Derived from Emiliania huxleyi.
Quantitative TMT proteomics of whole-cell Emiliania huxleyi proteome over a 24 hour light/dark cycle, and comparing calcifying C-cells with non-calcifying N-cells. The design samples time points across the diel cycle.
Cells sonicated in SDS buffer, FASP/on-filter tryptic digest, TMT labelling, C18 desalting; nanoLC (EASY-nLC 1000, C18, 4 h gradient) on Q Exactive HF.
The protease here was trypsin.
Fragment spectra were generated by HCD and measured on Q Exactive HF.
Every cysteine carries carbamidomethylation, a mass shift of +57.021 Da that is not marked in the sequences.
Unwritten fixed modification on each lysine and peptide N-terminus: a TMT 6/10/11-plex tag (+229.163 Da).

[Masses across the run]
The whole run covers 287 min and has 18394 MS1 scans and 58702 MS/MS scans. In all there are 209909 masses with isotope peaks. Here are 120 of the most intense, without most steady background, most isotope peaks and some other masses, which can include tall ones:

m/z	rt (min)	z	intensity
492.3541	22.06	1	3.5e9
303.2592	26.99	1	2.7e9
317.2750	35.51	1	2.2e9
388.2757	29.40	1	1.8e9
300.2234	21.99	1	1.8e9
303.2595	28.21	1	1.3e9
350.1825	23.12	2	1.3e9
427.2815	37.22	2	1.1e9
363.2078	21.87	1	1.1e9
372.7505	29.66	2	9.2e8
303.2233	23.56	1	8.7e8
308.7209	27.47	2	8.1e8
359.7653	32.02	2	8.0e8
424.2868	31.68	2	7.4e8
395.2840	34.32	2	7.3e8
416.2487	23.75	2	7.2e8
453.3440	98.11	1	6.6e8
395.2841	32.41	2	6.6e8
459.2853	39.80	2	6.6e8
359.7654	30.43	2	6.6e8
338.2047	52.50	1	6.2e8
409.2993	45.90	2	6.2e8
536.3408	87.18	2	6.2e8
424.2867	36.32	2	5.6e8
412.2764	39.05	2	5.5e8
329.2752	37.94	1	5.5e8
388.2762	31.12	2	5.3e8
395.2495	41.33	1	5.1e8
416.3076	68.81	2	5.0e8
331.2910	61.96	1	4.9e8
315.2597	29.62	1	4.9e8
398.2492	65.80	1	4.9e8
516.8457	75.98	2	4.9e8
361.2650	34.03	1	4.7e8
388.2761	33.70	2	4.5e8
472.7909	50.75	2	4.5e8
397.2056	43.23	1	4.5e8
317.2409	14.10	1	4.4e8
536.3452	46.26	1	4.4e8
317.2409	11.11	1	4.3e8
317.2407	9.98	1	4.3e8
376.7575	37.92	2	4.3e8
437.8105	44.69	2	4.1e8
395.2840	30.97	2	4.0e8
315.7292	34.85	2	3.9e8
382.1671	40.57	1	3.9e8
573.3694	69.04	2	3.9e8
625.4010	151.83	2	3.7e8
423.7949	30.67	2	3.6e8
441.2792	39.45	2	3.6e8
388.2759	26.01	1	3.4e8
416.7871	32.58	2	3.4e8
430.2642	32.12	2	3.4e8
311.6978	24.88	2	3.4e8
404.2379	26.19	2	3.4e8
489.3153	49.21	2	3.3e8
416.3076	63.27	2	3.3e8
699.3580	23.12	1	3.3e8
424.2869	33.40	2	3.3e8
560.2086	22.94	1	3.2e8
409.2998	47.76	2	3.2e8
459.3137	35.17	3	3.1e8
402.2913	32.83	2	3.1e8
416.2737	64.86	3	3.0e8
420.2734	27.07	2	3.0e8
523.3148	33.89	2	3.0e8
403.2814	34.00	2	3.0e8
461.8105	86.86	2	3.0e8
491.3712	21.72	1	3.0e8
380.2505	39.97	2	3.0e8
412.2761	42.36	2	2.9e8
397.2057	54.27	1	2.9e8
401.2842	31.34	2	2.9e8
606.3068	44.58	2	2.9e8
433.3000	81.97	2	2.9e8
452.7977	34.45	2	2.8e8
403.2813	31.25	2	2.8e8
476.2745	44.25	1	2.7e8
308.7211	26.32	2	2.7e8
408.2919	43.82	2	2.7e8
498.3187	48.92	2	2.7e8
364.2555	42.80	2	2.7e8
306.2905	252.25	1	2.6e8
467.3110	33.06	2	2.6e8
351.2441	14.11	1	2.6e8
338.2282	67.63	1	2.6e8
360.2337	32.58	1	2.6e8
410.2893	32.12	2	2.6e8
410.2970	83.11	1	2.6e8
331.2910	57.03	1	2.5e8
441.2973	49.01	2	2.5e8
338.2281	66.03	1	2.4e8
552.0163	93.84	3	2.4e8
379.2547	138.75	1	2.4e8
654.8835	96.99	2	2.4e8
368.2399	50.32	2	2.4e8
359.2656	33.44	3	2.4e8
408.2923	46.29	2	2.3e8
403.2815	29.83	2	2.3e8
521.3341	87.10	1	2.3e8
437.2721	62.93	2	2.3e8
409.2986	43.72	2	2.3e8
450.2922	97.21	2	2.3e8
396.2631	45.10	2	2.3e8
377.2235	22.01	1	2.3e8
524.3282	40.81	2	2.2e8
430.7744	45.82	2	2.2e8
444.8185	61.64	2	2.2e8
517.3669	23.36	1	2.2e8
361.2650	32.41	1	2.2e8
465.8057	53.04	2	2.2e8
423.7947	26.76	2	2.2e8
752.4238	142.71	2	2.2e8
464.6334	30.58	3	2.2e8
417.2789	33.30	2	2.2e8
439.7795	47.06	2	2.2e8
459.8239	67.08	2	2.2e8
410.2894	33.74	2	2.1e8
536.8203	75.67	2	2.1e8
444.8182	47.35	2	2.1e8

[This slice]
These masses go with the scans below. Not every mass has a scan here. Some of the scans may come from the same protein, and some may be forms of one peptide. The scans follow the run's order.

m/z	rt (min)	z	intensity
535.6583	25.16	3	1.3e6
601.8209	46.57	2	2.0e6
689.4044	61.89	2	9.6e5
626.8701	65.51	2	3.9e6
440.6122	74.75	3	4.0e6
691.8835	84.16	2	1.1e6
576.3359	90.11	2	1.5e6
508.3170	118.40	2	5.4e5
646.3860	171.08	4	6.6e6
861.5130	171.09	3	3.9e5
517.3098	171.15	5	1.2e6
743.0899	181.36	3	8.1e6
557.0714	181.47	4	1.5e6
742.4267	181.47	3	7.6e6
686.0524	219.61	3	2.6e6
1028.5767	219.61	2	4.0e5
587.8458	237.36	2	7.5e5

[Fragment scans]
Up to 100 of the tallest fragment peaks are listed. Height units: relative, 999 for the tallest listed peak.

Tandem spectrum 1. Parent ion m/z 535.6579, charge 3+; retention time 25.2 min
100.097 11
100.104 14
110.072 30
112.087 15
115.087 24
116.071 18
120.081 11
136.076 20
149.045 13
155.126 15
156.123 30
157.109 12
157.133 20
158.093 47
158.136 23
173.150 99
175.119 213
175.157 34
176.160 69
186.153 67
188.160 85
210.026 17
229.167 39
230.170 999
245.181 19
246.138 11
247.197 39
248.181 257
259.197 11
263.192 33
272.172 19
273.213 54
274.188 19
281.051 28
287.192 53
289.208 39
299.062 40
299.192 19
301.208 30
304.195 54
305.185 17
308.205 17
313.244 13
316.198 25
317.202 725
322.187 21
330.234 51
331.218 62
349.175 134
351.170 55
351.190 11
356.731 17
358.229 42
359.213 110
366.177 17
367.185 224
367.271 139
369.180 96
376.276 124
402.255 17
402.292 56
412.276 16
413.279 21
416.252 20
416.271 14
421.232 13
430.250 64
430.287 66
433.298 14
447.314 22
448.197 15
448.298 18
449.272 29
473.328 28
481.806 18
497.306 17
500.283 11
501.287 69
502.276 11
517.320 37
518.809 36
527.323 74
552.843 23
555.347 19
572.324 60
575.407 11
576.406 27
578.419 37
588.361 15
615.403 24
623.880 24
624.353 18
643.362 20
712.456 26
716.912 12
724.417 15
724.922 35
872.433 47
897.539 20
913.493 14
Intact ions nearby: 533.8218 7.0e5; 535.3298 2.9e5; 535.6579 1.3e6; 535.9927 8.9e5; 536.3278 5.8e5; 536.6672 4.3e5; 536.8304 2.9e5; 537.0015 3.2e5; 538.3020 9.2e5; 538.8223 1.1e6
Proposed peptides: {"EAAAAGGDKK": "high, 90%"}
From: RRM domain-containing protein (EMIHUDRAFT_419394, R1C7Q5)
Interpreted peaks:
y1 376.28
y2++ 367.27
y5++ 481.81
y6++ 517.32
y7++ 552.84
y8++ 588.36
y9++ 623.88
y9+++ 416.25
b1 359.21
b2 430.25
b3 501.29
b4 572.32
b5 643.36
b8 872.43
y3-NH3++ 416.27
a1 331.22
a2 402.26
whole tag 230.17

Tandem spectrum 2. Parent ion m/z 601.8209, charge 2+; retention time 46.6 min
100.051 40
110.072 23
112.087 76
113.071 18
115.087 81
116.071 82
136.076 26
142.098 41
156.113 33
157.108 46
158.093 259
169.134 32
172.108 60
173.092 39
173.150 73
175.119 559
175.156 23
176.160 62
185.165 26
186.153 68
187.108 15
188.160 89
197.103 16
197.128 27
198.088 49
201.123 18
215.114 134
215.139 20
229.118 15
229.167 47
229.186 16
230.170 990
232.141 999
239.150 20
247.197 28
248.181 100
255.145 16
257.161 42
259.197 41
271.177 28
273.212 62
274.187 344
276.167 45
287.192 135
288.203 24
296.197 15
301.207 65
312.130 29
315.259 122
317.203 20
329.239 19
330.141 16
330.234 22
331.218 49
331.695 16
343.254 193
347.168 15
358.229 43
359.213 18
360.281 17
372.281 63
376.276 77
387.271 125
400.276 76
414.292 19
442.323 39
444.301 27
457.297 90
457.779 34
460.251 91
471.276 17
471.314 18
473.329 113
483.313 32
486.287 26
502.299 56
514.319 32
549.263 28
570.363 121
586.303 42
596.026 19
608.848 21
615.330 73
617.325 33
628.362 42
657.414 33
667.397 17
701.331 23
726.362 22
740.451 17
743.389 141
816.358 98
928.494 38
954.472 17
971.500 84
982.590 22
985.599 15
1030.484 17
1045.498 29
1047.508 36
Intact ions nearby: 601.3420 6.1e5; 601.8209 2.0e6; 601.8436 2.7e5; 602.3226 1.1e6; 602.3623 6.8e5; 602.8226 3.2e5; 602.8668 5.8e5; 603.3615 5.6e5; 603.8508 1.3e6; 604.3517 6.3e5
Proposed peptides: {"LNGNDLDGR": "very high, 99%"}
From: RRM domain-containing protein (EMIHUDRAFT_419394, R1C7Q5)
Interpreted peaks:
y1 175.12
y2 232.14
y3 347.17
y4 460.25
b1 343.25
b2 457.30
b3 514.32
b4 628.36
b5 743.39
b7 971.50
y1-H2O 157.11
y1-NH3 158.09
y2-NH3 215.11
y3-NH3 330.14
b5-NH3 726.36
b7-NH3 954.47
a1 315.26
Imm-R-NH3 112.09
whole tag 230.17

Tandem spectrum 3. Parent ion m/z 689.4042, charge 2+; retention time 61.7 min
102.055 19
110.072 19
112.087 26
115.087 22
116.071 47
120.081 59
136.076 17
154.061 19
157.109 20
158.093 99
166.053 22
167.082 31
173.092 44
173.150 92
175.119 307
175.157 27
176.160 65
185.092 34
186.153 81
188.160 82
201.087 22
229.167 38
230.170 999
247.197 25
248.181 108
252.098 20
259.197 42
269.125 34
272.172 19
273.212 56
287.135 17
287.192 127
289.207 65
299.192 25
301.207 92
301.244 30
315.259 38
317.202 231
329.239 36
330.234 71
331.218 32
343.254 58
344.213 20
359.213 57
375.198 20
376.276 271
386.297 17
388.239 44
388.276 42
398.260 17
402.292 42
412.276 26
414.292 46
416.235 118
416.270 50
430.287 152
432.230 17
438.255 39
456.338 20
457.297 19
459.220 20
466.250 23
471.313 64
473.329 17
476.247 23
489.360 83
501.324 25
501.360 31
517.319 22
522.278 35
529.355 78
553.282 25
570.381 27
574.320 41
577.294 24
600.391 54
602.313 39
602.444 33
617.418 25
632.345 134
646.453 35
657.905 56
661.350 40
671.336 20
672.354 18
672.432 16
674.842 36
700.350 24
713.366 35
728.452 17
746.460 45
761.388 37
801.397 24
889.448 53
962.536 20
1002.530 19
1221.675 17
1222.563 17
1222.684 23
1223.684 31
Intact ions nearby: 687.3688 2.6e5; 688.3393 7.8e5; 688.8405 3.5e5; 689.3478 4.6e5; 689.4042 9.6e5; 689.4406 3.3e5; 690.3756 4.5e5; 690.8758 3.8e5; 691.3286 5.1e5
Proposed peptides: {"SVTDEQIK": "very high, 99%"}
From: RRM domain-containing protein (EMIHUDRAFT_419394, R1C7Q5)
Interpreted peaks:
y1 376.28
y2 489.36
y3 617.42
y4 746.46
y6 962.54
b1 317.20
b2 416.27
b3 517.32
b4 632.35
b5 761.39
b6 889.45
b7 1002.53
y3-NH3 600.39
y4-H2O 728.45
b2-H2O 398.26
a1 289.21
a2 388.28
Imm-E 102.06
whole tag 230.17

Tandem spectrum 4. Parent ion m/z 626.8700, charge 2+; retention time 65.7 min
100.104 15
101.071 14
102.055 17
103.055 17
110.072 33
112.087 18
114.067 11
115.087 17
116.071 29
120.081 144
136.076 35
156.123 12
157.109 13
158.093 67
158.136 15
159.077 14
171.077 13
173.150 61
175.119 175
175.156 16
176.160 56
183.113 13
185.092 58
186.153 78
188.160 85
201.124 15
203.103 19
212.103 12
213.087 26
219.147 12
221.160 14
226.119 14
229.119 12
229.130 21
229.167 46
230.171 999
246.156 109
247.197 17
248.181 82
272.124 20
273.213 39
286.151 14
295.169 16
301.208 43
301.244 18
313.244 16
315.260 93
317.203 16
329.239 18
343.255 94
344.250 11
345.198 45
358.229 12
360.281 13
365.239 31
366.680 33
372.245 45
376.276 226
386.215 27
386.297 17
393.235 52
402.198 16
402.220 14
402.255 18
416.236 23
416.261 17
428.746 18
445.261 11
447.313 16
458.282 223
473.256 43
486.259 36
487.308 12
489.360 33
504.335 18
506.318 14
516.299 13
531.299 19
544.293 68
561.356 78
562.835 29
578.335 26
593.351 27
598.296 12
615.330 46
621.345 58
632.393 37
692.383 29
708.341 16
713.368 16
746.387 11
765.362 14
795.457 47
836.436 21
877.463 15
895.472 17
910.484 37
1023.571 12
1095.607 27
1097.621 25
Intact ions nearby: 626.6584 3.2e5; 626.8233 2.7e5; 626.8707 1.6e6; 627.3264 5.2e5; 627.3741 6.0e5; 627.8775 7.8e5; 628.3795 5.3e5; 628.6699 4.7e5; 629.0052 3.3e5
Proposed peptides: {"IDYAGQK": "very high, 99%"}
From: RRM domain-containing protein (EMIHUDRAFT_419394, R1C7Q5)
Interpreted peaks:
y1 376.28
y2 504.34
y3 561.36
y4 632.39
y5 795.46
y6 910.48
b1 343.26
b2 458.28
b3 621.35
b4 692.38
b6 877.46
y2-NH3 487.31
a1 315.26
a3 593.35
Imm-Q 101.07
Imm-Y 136.08
whole tag 230.17

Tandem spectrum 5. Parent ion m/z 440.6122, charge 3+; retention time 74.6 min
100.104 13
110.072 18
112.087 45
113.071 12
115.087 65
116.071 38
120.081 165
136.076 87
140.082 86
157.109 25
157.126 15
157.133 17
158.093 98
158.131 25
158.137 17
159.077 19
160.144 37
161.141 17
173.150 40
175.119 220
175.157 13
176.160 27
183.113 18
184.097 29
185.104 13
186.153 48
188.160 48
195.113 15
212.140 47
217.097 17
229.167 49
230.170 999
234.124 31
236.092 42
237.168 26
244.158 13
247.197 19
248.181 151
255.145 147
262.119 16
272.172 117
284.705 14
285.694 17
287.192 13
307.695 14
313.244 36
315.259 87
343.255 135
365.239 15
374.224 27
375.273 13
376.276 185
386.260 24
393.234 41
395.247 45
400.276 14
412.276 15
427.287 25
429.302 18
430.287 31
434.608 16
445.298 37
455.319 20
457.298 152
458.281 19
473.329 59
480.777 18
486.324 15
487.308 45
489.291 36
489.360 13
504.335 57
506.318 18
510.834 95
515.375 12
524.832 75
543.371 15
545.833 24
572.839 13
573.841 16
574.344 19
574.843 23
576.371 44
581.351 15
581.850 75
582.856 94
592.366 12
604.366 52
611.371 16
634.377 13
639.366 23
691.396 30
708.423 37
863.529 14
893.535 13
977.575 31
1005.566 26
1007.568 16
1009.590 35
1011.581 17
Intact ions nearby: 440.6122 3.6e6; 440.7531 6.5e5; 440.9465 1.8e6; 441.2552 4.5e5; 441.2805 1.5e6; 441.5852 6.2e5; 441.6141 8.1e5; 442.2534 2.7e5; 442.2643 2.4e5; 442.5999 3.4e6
Proposed peptides: {"INFSKPR": "very high, 99%"}
From: RRM domain-containing protein (EMIHUDRAFT_419394, R1C7Q5)
Interpreted peaks:
y1 175.12
y2 272.17
y5 863.53
y6 977.58
y6++ 489.29
b1 343.26
b2 457.30
b3 604.37
b4 691.40
b5++ 524.83
y1-H2O 157.11
y1-NH3 158.09
y2-NH3 255.15
y6-NH3++ 480.78
a1 315.26
a2 429.30
a3 576.37
p-H2O+++ 434.61
int(FSK) 592.37
Imm-R-NH3 112.09
Imm-F 120.08
whole tag 230.17

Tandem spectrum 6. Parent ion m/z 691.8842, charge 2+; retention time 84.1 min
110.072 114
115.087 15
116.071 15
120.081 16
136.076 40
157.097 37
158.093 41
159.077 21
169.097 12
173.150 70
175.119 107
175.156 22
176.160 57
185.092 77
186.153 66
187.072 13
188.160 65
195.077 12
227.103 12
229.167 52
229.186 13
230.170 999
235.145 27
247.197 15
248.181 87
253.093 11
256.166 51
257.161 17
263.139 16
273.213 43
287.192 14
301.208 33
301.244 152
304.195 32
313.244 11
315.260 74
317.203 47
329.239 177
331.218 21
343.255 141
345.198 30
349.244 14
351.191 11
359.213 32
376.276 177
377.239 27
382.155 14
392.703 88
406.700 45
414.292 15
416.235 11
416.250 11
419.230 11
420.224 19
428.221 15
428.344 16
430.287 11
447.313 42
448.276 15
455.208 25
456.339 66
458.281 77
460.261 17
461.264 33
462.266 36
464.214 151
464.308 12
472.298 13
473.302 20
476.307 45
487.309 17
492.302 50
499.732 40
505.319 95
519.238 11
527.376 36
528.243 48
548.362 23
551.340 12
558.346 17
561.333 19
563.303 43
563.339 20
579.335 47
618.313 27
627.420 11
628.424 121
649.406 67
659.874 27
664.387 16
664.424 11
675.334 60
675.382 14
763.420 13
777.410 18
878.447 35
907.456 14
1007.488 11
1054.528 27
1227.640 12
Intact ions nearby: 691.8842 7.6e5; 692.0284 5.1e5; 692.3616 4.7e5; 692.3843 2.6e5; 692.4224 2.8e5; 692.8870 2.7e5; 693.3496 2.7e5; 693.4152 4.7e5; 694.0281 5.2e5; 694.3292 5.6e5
Proposed peptides: {"VFSEADEK": "very high, 98%"}
From: Uncharacterized protein (EHUX00137_LOCUS36525, A0A7S3TD98)
Interpreted peaks:
y1 376.28
y2 505.32
y6 907.46
y7 1054.53
b1 329.24
b2 476.31
b3 563.34
b5 763.42
b6 878.45
b7 1007.49
y2-H2O 487.31
a1 301.24
Imm-F 120.08
whole tag 230.17

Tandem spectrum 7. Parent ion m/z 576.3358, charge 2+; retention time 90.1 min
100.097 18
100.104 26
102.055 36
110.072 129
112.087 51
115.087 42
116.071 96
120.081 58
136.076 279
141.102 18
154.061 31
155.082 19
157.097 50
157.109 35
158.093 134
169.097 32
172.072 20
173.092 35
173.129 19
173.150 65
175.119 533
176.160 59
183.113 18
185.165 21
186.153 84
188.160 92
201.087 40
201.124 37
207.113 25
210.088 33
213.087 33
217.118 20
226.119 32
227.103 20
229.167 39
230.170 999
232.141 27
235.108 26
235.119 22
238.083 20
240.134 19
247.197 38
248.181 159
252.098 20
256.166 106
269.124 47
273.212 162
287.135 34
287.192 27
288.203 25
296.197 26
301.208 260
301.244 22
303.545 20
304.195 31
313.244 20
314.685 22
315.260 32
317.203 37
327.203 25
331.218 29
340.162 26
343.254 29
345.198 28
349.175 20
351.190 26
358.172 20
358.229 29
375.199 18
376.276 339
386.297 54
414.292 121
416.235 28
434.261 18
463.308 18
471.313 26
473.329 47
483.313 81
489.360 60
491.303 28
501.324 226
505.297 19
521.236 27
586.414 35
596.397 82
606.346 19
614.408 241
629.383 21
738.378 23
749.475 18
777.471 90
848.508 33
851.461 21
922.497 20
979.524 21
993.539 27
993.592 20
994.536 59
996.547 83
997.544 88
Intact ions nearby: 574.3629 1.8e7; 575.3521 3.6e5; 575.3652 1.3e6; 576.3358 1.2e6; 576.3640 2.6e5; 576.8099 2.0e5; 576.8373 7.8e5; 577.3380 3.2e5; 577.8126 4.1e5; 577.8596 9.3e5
Proposed peptides: {"ALSLYAER": "very high, 99%"}
From: 4-(cytidine 5'-diphospho)-2-C-methyl-D-erythritol kinase (EMIHUDRAFT_461009, R1G7M4)
Interpreted peaks:
y1 175.12
y3 375.20
y6 738.38
y7 851.46
b1 301.21
b2 414.29
b3 501.32
b4 614.41
b5 777.47
b6 848.51
y1-H2O 157.11
y1-NH3 158.09
y2-NH3 287.14
y3-NH3 358.17
y4-NH3 521.24
b3-H2O 483.31
b4-H2O 596.40
a1 273.21
a2 386.30
a3 473.33
a4 586.41
a5 749.48
Imm-E 102.06
Imm-R-NH3 112.09
Imm-Y 136.08
whole tag 230.17

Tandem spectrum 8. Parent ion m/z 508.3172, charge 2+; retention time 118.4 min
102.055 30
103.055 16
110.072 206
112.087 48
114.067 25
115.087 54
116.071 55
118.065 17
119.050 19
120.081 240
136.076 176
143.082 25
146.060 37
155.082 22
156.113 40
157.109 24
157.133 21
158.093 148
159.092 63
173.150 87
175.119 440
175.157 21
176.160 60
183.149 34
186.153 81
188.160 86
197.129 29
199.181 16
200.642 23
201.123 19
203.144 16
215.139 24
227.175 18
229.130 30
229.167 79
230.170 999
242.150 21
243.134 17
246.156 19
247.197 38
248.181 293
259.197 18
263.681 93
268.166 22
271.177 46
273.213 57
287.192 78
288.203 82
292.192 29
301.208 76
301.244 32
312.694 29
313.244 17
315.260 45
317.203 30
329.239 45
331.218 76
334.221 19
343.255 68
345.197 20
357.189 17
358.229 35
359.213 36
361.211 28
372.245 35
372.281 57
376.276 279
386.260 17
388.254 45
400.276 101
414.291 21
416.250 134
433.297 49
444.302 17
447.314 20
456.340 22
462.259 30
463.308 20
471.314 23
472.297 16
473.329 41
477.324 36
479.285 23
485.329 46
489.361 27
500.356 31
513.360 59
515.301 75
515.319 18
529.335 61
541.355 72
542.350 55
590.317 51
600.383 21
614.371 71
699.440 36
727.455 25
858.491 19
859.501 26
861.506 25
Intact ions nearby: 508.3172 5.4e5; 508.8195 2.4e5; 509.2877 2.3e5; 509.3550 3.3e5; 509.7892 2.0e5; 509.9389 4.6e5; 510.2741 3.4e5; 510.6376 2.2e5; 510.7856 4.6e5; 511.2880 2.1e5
Proposed peptides: {"WIIGAAR": "high, 95%"}
From: Small ribosomal subunit protein uS7 domain-containing protein (EHUX00137_LOCUS37616, A0A7S3WX65)
Interpreted peaks:
y1 175.12
y2 246.16
y6 600.38
b1 416.25
b2 529.34
b4 699.44
y1-H2O 157.11
y1-NH3 158.09
y2-NH3 229.13
y4-NH3 357.19
a1 388.25
Imm-R-NH3 112.09
Imm-W 159.09
whole tag 230.17

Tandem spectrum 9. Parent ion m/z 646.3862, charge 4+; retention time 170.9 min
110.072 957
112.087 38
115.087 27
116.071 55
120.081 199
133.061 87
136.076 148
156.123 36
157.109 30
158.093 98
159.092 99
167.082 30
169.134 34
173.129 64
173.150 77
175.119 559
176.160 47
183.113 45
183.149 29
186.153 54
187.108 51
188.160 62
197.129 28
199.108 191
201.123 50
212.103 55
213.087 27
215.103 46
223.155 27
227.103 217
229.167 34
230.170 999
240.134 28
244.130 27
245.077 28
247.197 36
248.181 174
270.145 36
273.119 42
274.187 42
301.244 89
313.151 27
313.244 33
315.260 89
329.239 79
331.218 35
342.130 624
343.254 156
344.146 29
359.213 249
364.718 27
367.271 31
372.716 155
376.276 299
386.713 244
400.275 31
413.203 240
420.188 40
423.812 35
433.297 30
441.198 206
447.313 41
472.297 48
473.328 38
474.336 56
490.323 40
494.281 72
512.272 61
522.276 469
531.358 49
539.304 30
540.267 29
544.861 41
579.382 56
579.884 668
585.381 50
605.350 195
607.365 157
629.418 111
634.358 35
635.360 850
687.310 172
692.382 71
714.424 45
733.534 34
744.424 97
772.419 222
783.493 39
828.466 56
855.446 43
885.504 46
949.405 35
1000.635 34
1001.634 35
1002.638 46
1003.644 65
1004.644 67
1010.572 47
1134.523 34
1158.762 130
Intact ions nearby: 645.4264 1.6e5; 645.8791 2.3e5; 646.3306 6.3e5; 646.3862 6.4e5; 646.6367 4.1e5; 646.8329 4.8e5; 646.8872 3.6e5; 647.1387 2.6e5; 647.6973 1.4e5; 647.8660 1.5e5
Proposed peptides: {"EYLHIPEDVVPNTLKK": "very high, 99%"}
From: Plectin/eS10 N-terminal domain-containing protein (EMIHUDRAFT_433093, R1D8W1)
Interpreted peaks:
y1 376.28
y2 733.53
y2++ 367.27
y3++ 423.81
y4++ 474.34
y5++ 531.36
y6 1158.76
y6++ 579.88
y7++ 629.42
b1 359.21
b2 522.28
b3 635.36
b4 772.42
b4++ 386.71
b5 885.50
a1 331.22
a2 494.28
a3 607.37
a4 744.42
int(VP-CO) 169.13
int(DV-CO) 187.11
int(VP) 197.13
int(PE-CO) 199.11
int(PN) 212.10
int(DV) 215.10
int(PE) 227.10
int(ED) 245.08
int(PNT) 313.15
int(PED) 342.13
int(EDV) 344.15
int(PEDV) 441.20
int(PEDVV) 540.27
int(PNTLK) 783.49
Imm-H 110.07
Imm-Y 136.08
whole tag 230.17

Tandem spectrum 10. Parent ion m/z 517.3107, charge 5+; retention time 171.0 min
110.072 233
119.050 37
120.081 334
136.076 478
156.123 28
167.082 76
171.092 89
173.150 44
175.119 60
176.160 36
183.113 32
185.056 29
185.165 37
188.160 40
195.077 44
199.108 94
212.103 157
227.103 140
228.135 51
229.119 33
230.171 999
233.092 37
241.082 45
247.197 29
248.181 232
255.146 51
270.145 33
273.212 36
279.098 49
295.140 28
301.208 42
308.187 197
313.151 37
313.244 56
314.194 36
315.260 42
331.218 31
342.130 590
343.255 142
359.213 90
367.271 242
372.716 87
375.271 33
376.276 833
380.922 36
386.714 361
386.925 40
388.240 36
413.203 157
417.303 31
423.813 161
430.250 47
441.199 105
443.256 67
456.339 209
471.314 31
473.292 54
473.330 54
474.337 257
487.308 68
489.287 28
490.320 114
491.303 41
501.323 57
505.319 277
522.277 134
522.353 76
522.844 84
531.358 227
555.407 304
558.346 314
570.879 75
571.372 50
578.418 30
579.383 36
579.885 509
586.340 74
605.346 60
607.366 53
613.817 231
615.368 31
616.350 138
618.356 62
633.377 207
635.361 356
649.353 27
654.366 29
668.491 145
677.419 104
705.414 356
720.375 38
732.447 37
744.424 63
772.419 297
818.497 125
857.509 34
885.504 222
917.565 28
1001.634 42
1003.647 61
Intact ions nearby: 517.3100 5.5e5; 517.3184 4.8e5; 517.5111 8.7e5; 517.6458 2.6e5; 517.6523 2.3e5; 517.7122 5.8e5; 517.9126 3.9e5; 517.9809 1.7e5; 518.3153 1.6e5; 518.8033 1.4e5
The same neutral mass as scan 9, at another charge and at about the same time. Shared peaks include scan 9's b4++, b5, y1, y2++, y3++, y4++, y5++ and y6++.
Proposed peptides: {"EYLHIPEDVVPNTLKK": "very high, 99%"}
From: Plectin/eS10 N-terminal domain-containing protein (EMIHUDRAFT_433093, R1D8W1)
Interpreted peaks:
y1 376.28
y2++ 367.27
y3++ 423.81
y4++ 474.34
y5++ 531.36
y6++ 579.89
y6+++ 386.93
b1 359.21
b2 522.28
b3 635.36
b4 772.42
b4++ 386.71
b5 885.50
b5++ 443.26
b8++ 613.82
y5-H2O++ 522.35
y5-NH3++ 522.84
y6-H2O++ 570.88
y6-NH3++ 571.37
a1 331.22
a3 607.37
a4 744.42
a5 857.51
int(PNT-H2O) 295.14
int(PNT) 313.15
int(PED) 342.13
int(PEDV) 441.20
Imm-H 110.07
Imm-Y 136.08
whole tag 230.17

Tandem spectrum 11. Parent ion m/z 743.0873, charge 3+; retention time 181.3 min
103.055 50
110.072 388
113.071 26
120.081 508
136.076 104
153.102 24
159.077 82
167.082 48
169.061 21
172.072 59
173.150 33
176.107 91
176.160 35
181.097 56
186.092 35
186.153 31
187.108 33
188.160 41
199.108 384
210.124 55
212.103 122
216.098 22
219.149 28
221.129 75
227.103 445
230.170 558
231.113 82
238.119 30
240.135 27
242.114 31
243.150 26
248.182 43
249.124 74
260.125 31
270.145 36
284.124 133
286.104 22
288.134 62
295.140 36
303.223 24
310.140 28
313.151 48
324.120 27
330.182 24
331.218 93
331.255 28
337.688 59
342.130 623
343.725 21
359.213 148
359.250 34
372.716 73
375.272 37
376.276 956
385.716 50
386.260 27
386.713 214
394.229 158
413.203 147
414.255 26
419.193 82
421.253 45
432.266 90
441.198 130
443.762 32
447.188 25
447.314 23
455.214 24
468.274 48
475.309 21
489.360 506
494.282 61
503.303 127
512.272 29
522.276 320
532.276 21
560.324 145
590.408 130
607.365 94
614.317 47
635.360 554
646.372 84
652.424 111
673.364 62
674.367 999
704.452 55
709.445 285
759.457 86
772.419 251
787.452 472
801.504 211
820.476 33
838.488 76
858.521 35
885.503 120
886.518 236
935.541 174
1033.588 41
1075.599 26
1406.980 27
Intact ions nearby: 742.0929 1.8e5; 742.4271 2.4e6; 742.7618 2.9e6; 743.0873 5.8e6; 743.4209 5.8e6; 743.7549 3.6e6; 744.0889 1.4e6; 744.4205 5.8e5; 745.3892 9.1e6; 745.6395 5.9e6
Proposed peptides: {"EYLHIPEDVVPNTLK as its M+2 isotope": "high, 85%"}
From: Plectin/eS10 N-terminal domain-containing protein (EMIHUDRAFT_433093, R1D8W1)
Interpreted peaks:
y1 376.28
y2 489.36
y3 590.41
y4 704.45
y5 801.50
b1 359.21
b2 522.28
b3 635.36
b4 772.42
b4++ 386.71
b5 885.50
y1-NH3 359.25
y4-H2O++ 343.73
a1 331.22
a2 494.28
a3 607.37
int(PNT-H2O) 295.14
int(PNT) 313.15
int(PED-H2O) 324.12
int(PED) 342.13
int(PEDV) 441.20
int(IPED) 455.21
Imm-H 110.07
Imm-Y 136.08
whole tag 230.17

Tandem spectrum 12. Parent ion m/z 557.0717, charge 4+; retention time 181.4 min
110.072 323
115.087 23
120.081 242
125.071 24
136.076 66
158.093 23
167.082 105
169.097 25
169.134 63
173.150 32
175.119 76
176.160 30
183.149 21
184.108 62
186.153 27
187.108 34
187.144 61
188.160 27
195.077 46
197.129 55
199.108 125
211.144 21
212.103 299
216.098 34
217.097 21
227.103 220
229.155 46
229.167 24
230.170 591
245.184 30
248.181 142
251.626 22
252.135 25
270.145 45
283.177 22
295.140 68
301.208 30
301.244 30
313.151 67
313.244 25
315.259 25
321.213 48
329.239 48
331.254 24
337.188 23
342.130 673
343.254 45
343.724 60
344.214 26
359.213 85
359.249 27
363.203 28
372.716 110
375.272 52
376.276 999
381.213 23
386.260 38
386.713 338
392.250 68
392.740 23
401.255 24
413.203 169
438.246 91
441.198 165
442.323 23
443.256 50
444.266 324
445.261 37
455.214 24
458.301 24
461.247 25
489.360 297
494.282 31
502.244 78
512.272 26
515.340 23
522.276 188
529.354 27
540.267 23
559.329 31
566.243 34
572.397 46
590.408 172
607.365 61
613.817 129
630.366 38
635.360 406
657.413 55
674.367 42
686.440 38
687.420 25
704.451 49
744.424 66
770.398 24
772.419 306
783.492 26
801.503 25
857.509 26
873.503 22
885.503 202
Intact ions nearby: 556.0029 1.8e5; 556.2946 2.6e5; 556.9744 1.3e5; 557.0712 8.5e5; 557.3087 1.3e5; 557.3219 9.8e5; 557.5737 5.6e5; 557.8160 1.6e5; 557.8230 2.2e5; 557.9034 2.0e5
Relative to scan 9, this peptide measures about 357.26 Da lighter. The peaks in common include scan 9's b1, b2, b3, b4, b4++, b5 and y1. Shifted by that mass, divided by the ion's charge: that scan's y3++ to 245.18 (y2++ here), y6 to 801.50 (y5 here), y6++ to 401.26 (y5++ here).
Proposed peptides: {"EYLHIPEDVVPNTLK": "very high, 99%"}
From: Plectin/eS10 N-terminal domain-containing protein (EMIHUDRAFT_433093, R1D8W1)
Interpreted peaks:
y1 376.28
y2 489.36
y2++ 245.18
y3 590.41
y4 704.45
y5 801.50
y5++ 401.26
b1 359.21
b2 522.28
b3 635.36
b4 772.42
b4++ 386.71
b5 885.50
b5++ 443.26
b8++ 613.82
y1-NH3 359.25
y3-H2O 572.40
y4-H2O 686.44
y4-NH3 687.42
y4-H2O++ 343.72
y4-NH3++ 344.21
y5-H2O 783.49
y5-H2O++ 392.25
y5-NH3++ 392.74
a2 494.28
a3 607.37
a4 744.42
a5 857.51
int(VP-CO) 169.13
int(IP-CO) 183.15
int(PN-CO) 184.11
int(VP) 197.13
int(PE-CO) 199.11
int(IP) 211.14
int(PN) 212.10
int(NT) 216.10
int(PE) 227.10
int(PNT-H2O) 295.14
int(PNT) 313.15
int(PED) 342.13
int(PEDV) 441.20
int(IPED) 455.21
int(PEDVV) 540.27
Imm-H 110.07
Imm-Y 136.08
whole tag 230.17

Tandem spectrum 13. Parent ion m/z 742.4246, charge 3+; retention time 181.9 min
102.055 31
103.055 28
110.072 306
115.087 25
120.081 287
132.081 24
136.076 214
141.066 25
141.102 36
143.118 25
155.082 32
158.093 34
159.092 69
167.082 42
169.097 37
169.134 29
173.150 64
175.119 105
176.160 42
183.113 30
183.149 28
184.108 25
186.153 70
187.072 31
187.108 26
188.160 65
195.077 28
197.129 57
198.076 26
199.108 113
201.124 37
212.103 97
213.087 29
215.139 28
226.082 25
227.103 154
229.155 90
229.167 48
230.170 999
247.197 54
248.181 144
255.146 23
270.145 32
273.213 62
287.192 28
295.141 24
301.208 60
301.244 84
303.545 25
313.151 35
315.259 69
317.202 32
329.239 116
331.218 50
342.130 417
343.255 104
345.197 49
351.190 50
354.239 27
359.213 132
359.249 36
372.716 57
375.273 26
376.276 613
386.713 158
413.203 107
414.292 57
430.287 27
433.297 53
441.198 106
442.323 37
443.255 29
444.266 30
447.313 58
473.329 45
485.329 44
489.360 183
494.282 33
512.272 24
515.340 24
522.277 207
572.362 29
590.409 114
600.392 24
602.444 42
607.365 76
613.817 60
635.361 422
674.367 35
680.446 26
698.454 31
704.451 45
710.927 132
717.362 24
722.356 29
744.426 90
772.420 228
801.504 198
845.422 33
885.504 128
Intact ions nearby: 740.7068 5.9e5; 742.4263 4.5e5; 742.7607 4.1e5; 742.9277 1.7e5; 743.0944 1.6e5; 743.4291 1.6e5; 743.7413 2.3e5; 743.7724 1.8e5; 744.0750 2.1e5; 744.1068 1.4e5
Same neutral mass as scan 12, in a different charge state. Shared peaks include scan 12's b5, b5++, b8++, y1, y2, y3, y4 and y5.
Proposed peptides: {"EYLHIPEDVVPNTLK": "very high, 99%"}
From: Plectin/eS10 N-terminal domain-containing protein (EMIHUDRAFT_433093, R1D8W1)
Interpreted peaks:
y1 376.28
y2 489.36
y3 590.41
y4 704.45
y5 801.50
b1 359.21
b2 522.28
b3 635.36
b4 772.42
b4++ 386.71
b5 885.50
b5++ 443.26
b8++ 613.82
y1-NH3 359.25
y3-NH3++ 287.19
a1 331.22
a2 494.28
a3 607.37
a4 744.43
int(PNT-H2O) 295.14
int(PNT) 313.15
int(PED) 342.13
int(PEDV) 441.20
Imm-E 102.06
Imm-H 110.07
Imm-Y 136.08
whole tag 230.17

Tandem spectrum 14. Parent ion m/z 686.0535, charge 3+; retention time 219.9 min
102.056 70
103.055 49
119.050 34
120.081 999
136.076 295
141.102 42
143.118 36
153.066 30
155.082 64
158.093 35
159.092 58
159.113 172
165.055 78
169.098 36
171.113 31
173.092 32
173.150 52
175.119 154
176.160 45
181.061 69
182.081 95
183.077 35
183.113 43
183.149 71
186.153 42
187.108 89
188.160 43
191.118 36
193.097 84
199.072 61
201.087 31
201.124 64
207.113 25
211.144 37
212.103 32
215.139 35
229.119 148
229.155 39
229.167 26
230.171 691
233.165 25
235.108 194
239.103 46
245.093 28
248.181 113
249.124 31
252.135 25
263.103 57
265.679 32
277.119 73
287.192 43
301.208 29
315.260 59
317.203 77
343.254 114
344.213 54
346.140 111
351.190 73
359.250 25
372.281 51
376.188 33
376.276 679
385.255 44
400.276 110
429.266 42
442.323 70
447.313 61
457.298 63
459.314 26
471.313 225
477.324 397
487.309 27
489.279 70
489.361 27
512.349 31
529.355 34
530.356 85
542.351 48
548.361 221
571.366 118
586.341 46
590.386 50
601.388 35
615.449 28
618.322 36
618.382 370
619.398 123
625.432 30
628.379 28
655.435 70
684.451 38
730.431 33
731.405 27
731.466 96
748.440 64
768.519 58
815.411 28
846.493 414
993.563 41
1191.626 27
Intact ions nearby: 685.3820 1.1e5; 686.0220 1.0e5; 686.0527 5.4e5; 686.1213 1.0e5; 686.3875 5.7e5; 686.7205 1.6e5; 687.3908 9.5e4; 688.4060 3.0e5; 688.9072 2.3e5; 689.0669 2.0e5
Proposed peptides: {"GIAFIDFESVEAATK": "very high, 99%"}
From: RRM domain-containing protein (EMIHUDRAFT_419394, R1C7Q5)
Interpreted peaks:
y1 376.28
y2 477.32
y3 548.36
y4 619.40
y5 748.44
b1 287.19
b2 400.28
b3 471.31
b4 618.38
b5 731.47
b6 846.49
b7 993.56
y1-NH3 359.25
y2-H2O 459.31
y3-H2O 530.36
y3-H2O++ 265.68
y4-H2O 601.39
y5-H2O 730.43
b9-H2O 1191.63
a2 372.28
a4 590.39
int(AT-H2O) 155.08
int(SV-CO) 159.11
int(SV-H2O) 169.10
int(AT) 173.09
int(EA-H2O) 183.08
int(SV) 187.11
int(EA) 201.09
int(ID-CO) 201.12
int(ID) 229.12
int(DF-CO) 235.11
int(FE-CO) 249.12
int(DF) 263.10
int(FE) 277.12
int(FID) 376.19
Imm-E 102.06
Imm-F 120.08
whole tag 230.17

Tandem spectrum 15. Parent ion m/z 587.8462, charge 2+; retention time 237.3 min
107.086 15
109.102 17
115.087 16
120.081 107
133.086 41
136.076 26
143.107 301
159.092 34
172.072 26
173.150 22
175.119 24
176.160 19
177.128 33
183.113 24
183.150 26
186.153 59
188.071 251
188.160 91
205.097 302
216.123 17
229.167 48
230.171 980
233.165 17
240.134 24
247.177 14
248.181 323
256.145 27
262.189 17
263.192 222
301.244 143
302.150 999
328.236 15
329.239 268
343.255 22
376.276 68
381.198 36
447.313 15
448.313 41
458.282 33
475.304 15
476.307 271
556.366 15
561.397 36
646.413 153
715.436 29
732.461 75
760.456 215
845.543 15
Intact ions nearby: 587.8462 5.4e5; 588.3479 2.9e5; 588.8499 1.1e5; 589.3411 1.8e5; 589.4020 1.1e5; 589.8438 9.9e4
Proposed peptides: {"VFLGNLPW": "very high, 99%"}
From: RRM domain-containing protein (EMIHUDRAFT_419394, R1C7Q5)
Interpreted peaks:
y1 205.10
y2 302.15
b1 329.24
b2 476.31
b4 646.41
b5 760.46
a1 301.24
a2 448.31
a3 561.40
a5 732.46
int(GN) 172.07
Imm-F 120.08
Imm-W 159.09
whole tag 230.17

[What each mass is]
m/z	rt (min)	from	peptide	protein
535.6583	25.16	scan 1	EAAAAGGDKK	RRM domain-containing protein (R1C7Q5)
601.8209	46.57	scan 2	LNGNDLDGR	RRM domain-containing protein (R1C7Q5)
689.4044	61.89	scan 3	SVTDEQIK	RRM domain-containing protein (R1C7Q5)
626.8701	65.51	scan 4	IDYAGQK	RRM domain-containing protein (R1C7Q5)
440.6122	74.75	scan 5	INFSKPR	RRM domain-containing protein (R1C7Q5)
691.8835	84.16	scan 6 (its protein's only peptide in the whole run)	VFSEADEK	Uncharacterized protein (A0A7S3TD98) (rests on one peptide)
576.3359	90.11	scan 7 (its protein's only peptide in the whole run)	ALSLYAER	4-(cytidine 5'-diphospho)-2-C-methyl-D-erythritol kinase (R1G7M4) (rests on one peptide)
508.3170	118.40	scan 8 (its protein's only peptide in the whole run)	WIIGAAR	Small ribosomal subunit protein uS7 domain-containing protein (A0A7S3WX65) (rests on one peptide)
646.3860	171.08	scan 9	EYLHIPEDVVPNTLKK	Plectin/eS10 N-terminal domain-containing protein (R1D8W1)
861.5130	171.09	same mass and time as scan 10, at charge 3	EYLHIPEDVVPNTLKK	Plectin/eS10 N-terminal domain-containing protein (R1D8W1)
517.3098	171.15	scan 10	EYLHIPEDVVPNTLKK	Plectin/eS10 N-terminal domain-containing protein (R1D8W1)
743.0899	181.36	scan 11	EYLHIPEDVVPNTLK as its M+2 isotope	Plectin/eS10 N-terminal domain-containing protein (R1D8W1)
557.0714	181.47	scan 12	EYLHIPEDVVPNTLK	Plectin/eS10 N-terminal domain-containing protein (R1D8W1)
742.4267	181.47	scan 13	EYLHIPEDVVPNTLK	Plectin/eS10 N-terminal domain-containing protein (R1D8W1)
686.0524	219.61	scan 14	GIAFIDFESVEAATK	RRM domain-containing protein (R1C7Q5)
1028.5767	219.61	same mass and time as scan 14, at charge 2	GIAFIDFESVEAATK	RRM domain-containing protein (R1C7Q5)
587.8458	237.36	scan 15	VFLGNLPW	RRM domain-containing protein (R1C7Q5)

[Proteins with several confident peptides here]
- Scans 1, 2, 3, 4, 5, 14 and 15: 7 peptides of RRM domain-containing protein (EMIHUDRAFT_419394, R1C7Q5). These scans cover residues 50-59, 120-135, 178-186, 254-268, 284-290 and 387-393 of its 407 residues.
- Scans 9, 10, 11, 12 and 13: 2 peptides of Plectin/eS10 N-terminal domain-containing protein (EMIHUDRAFT_433093, R1D8W1). These scans cover residues 102-117 of its 171 residues.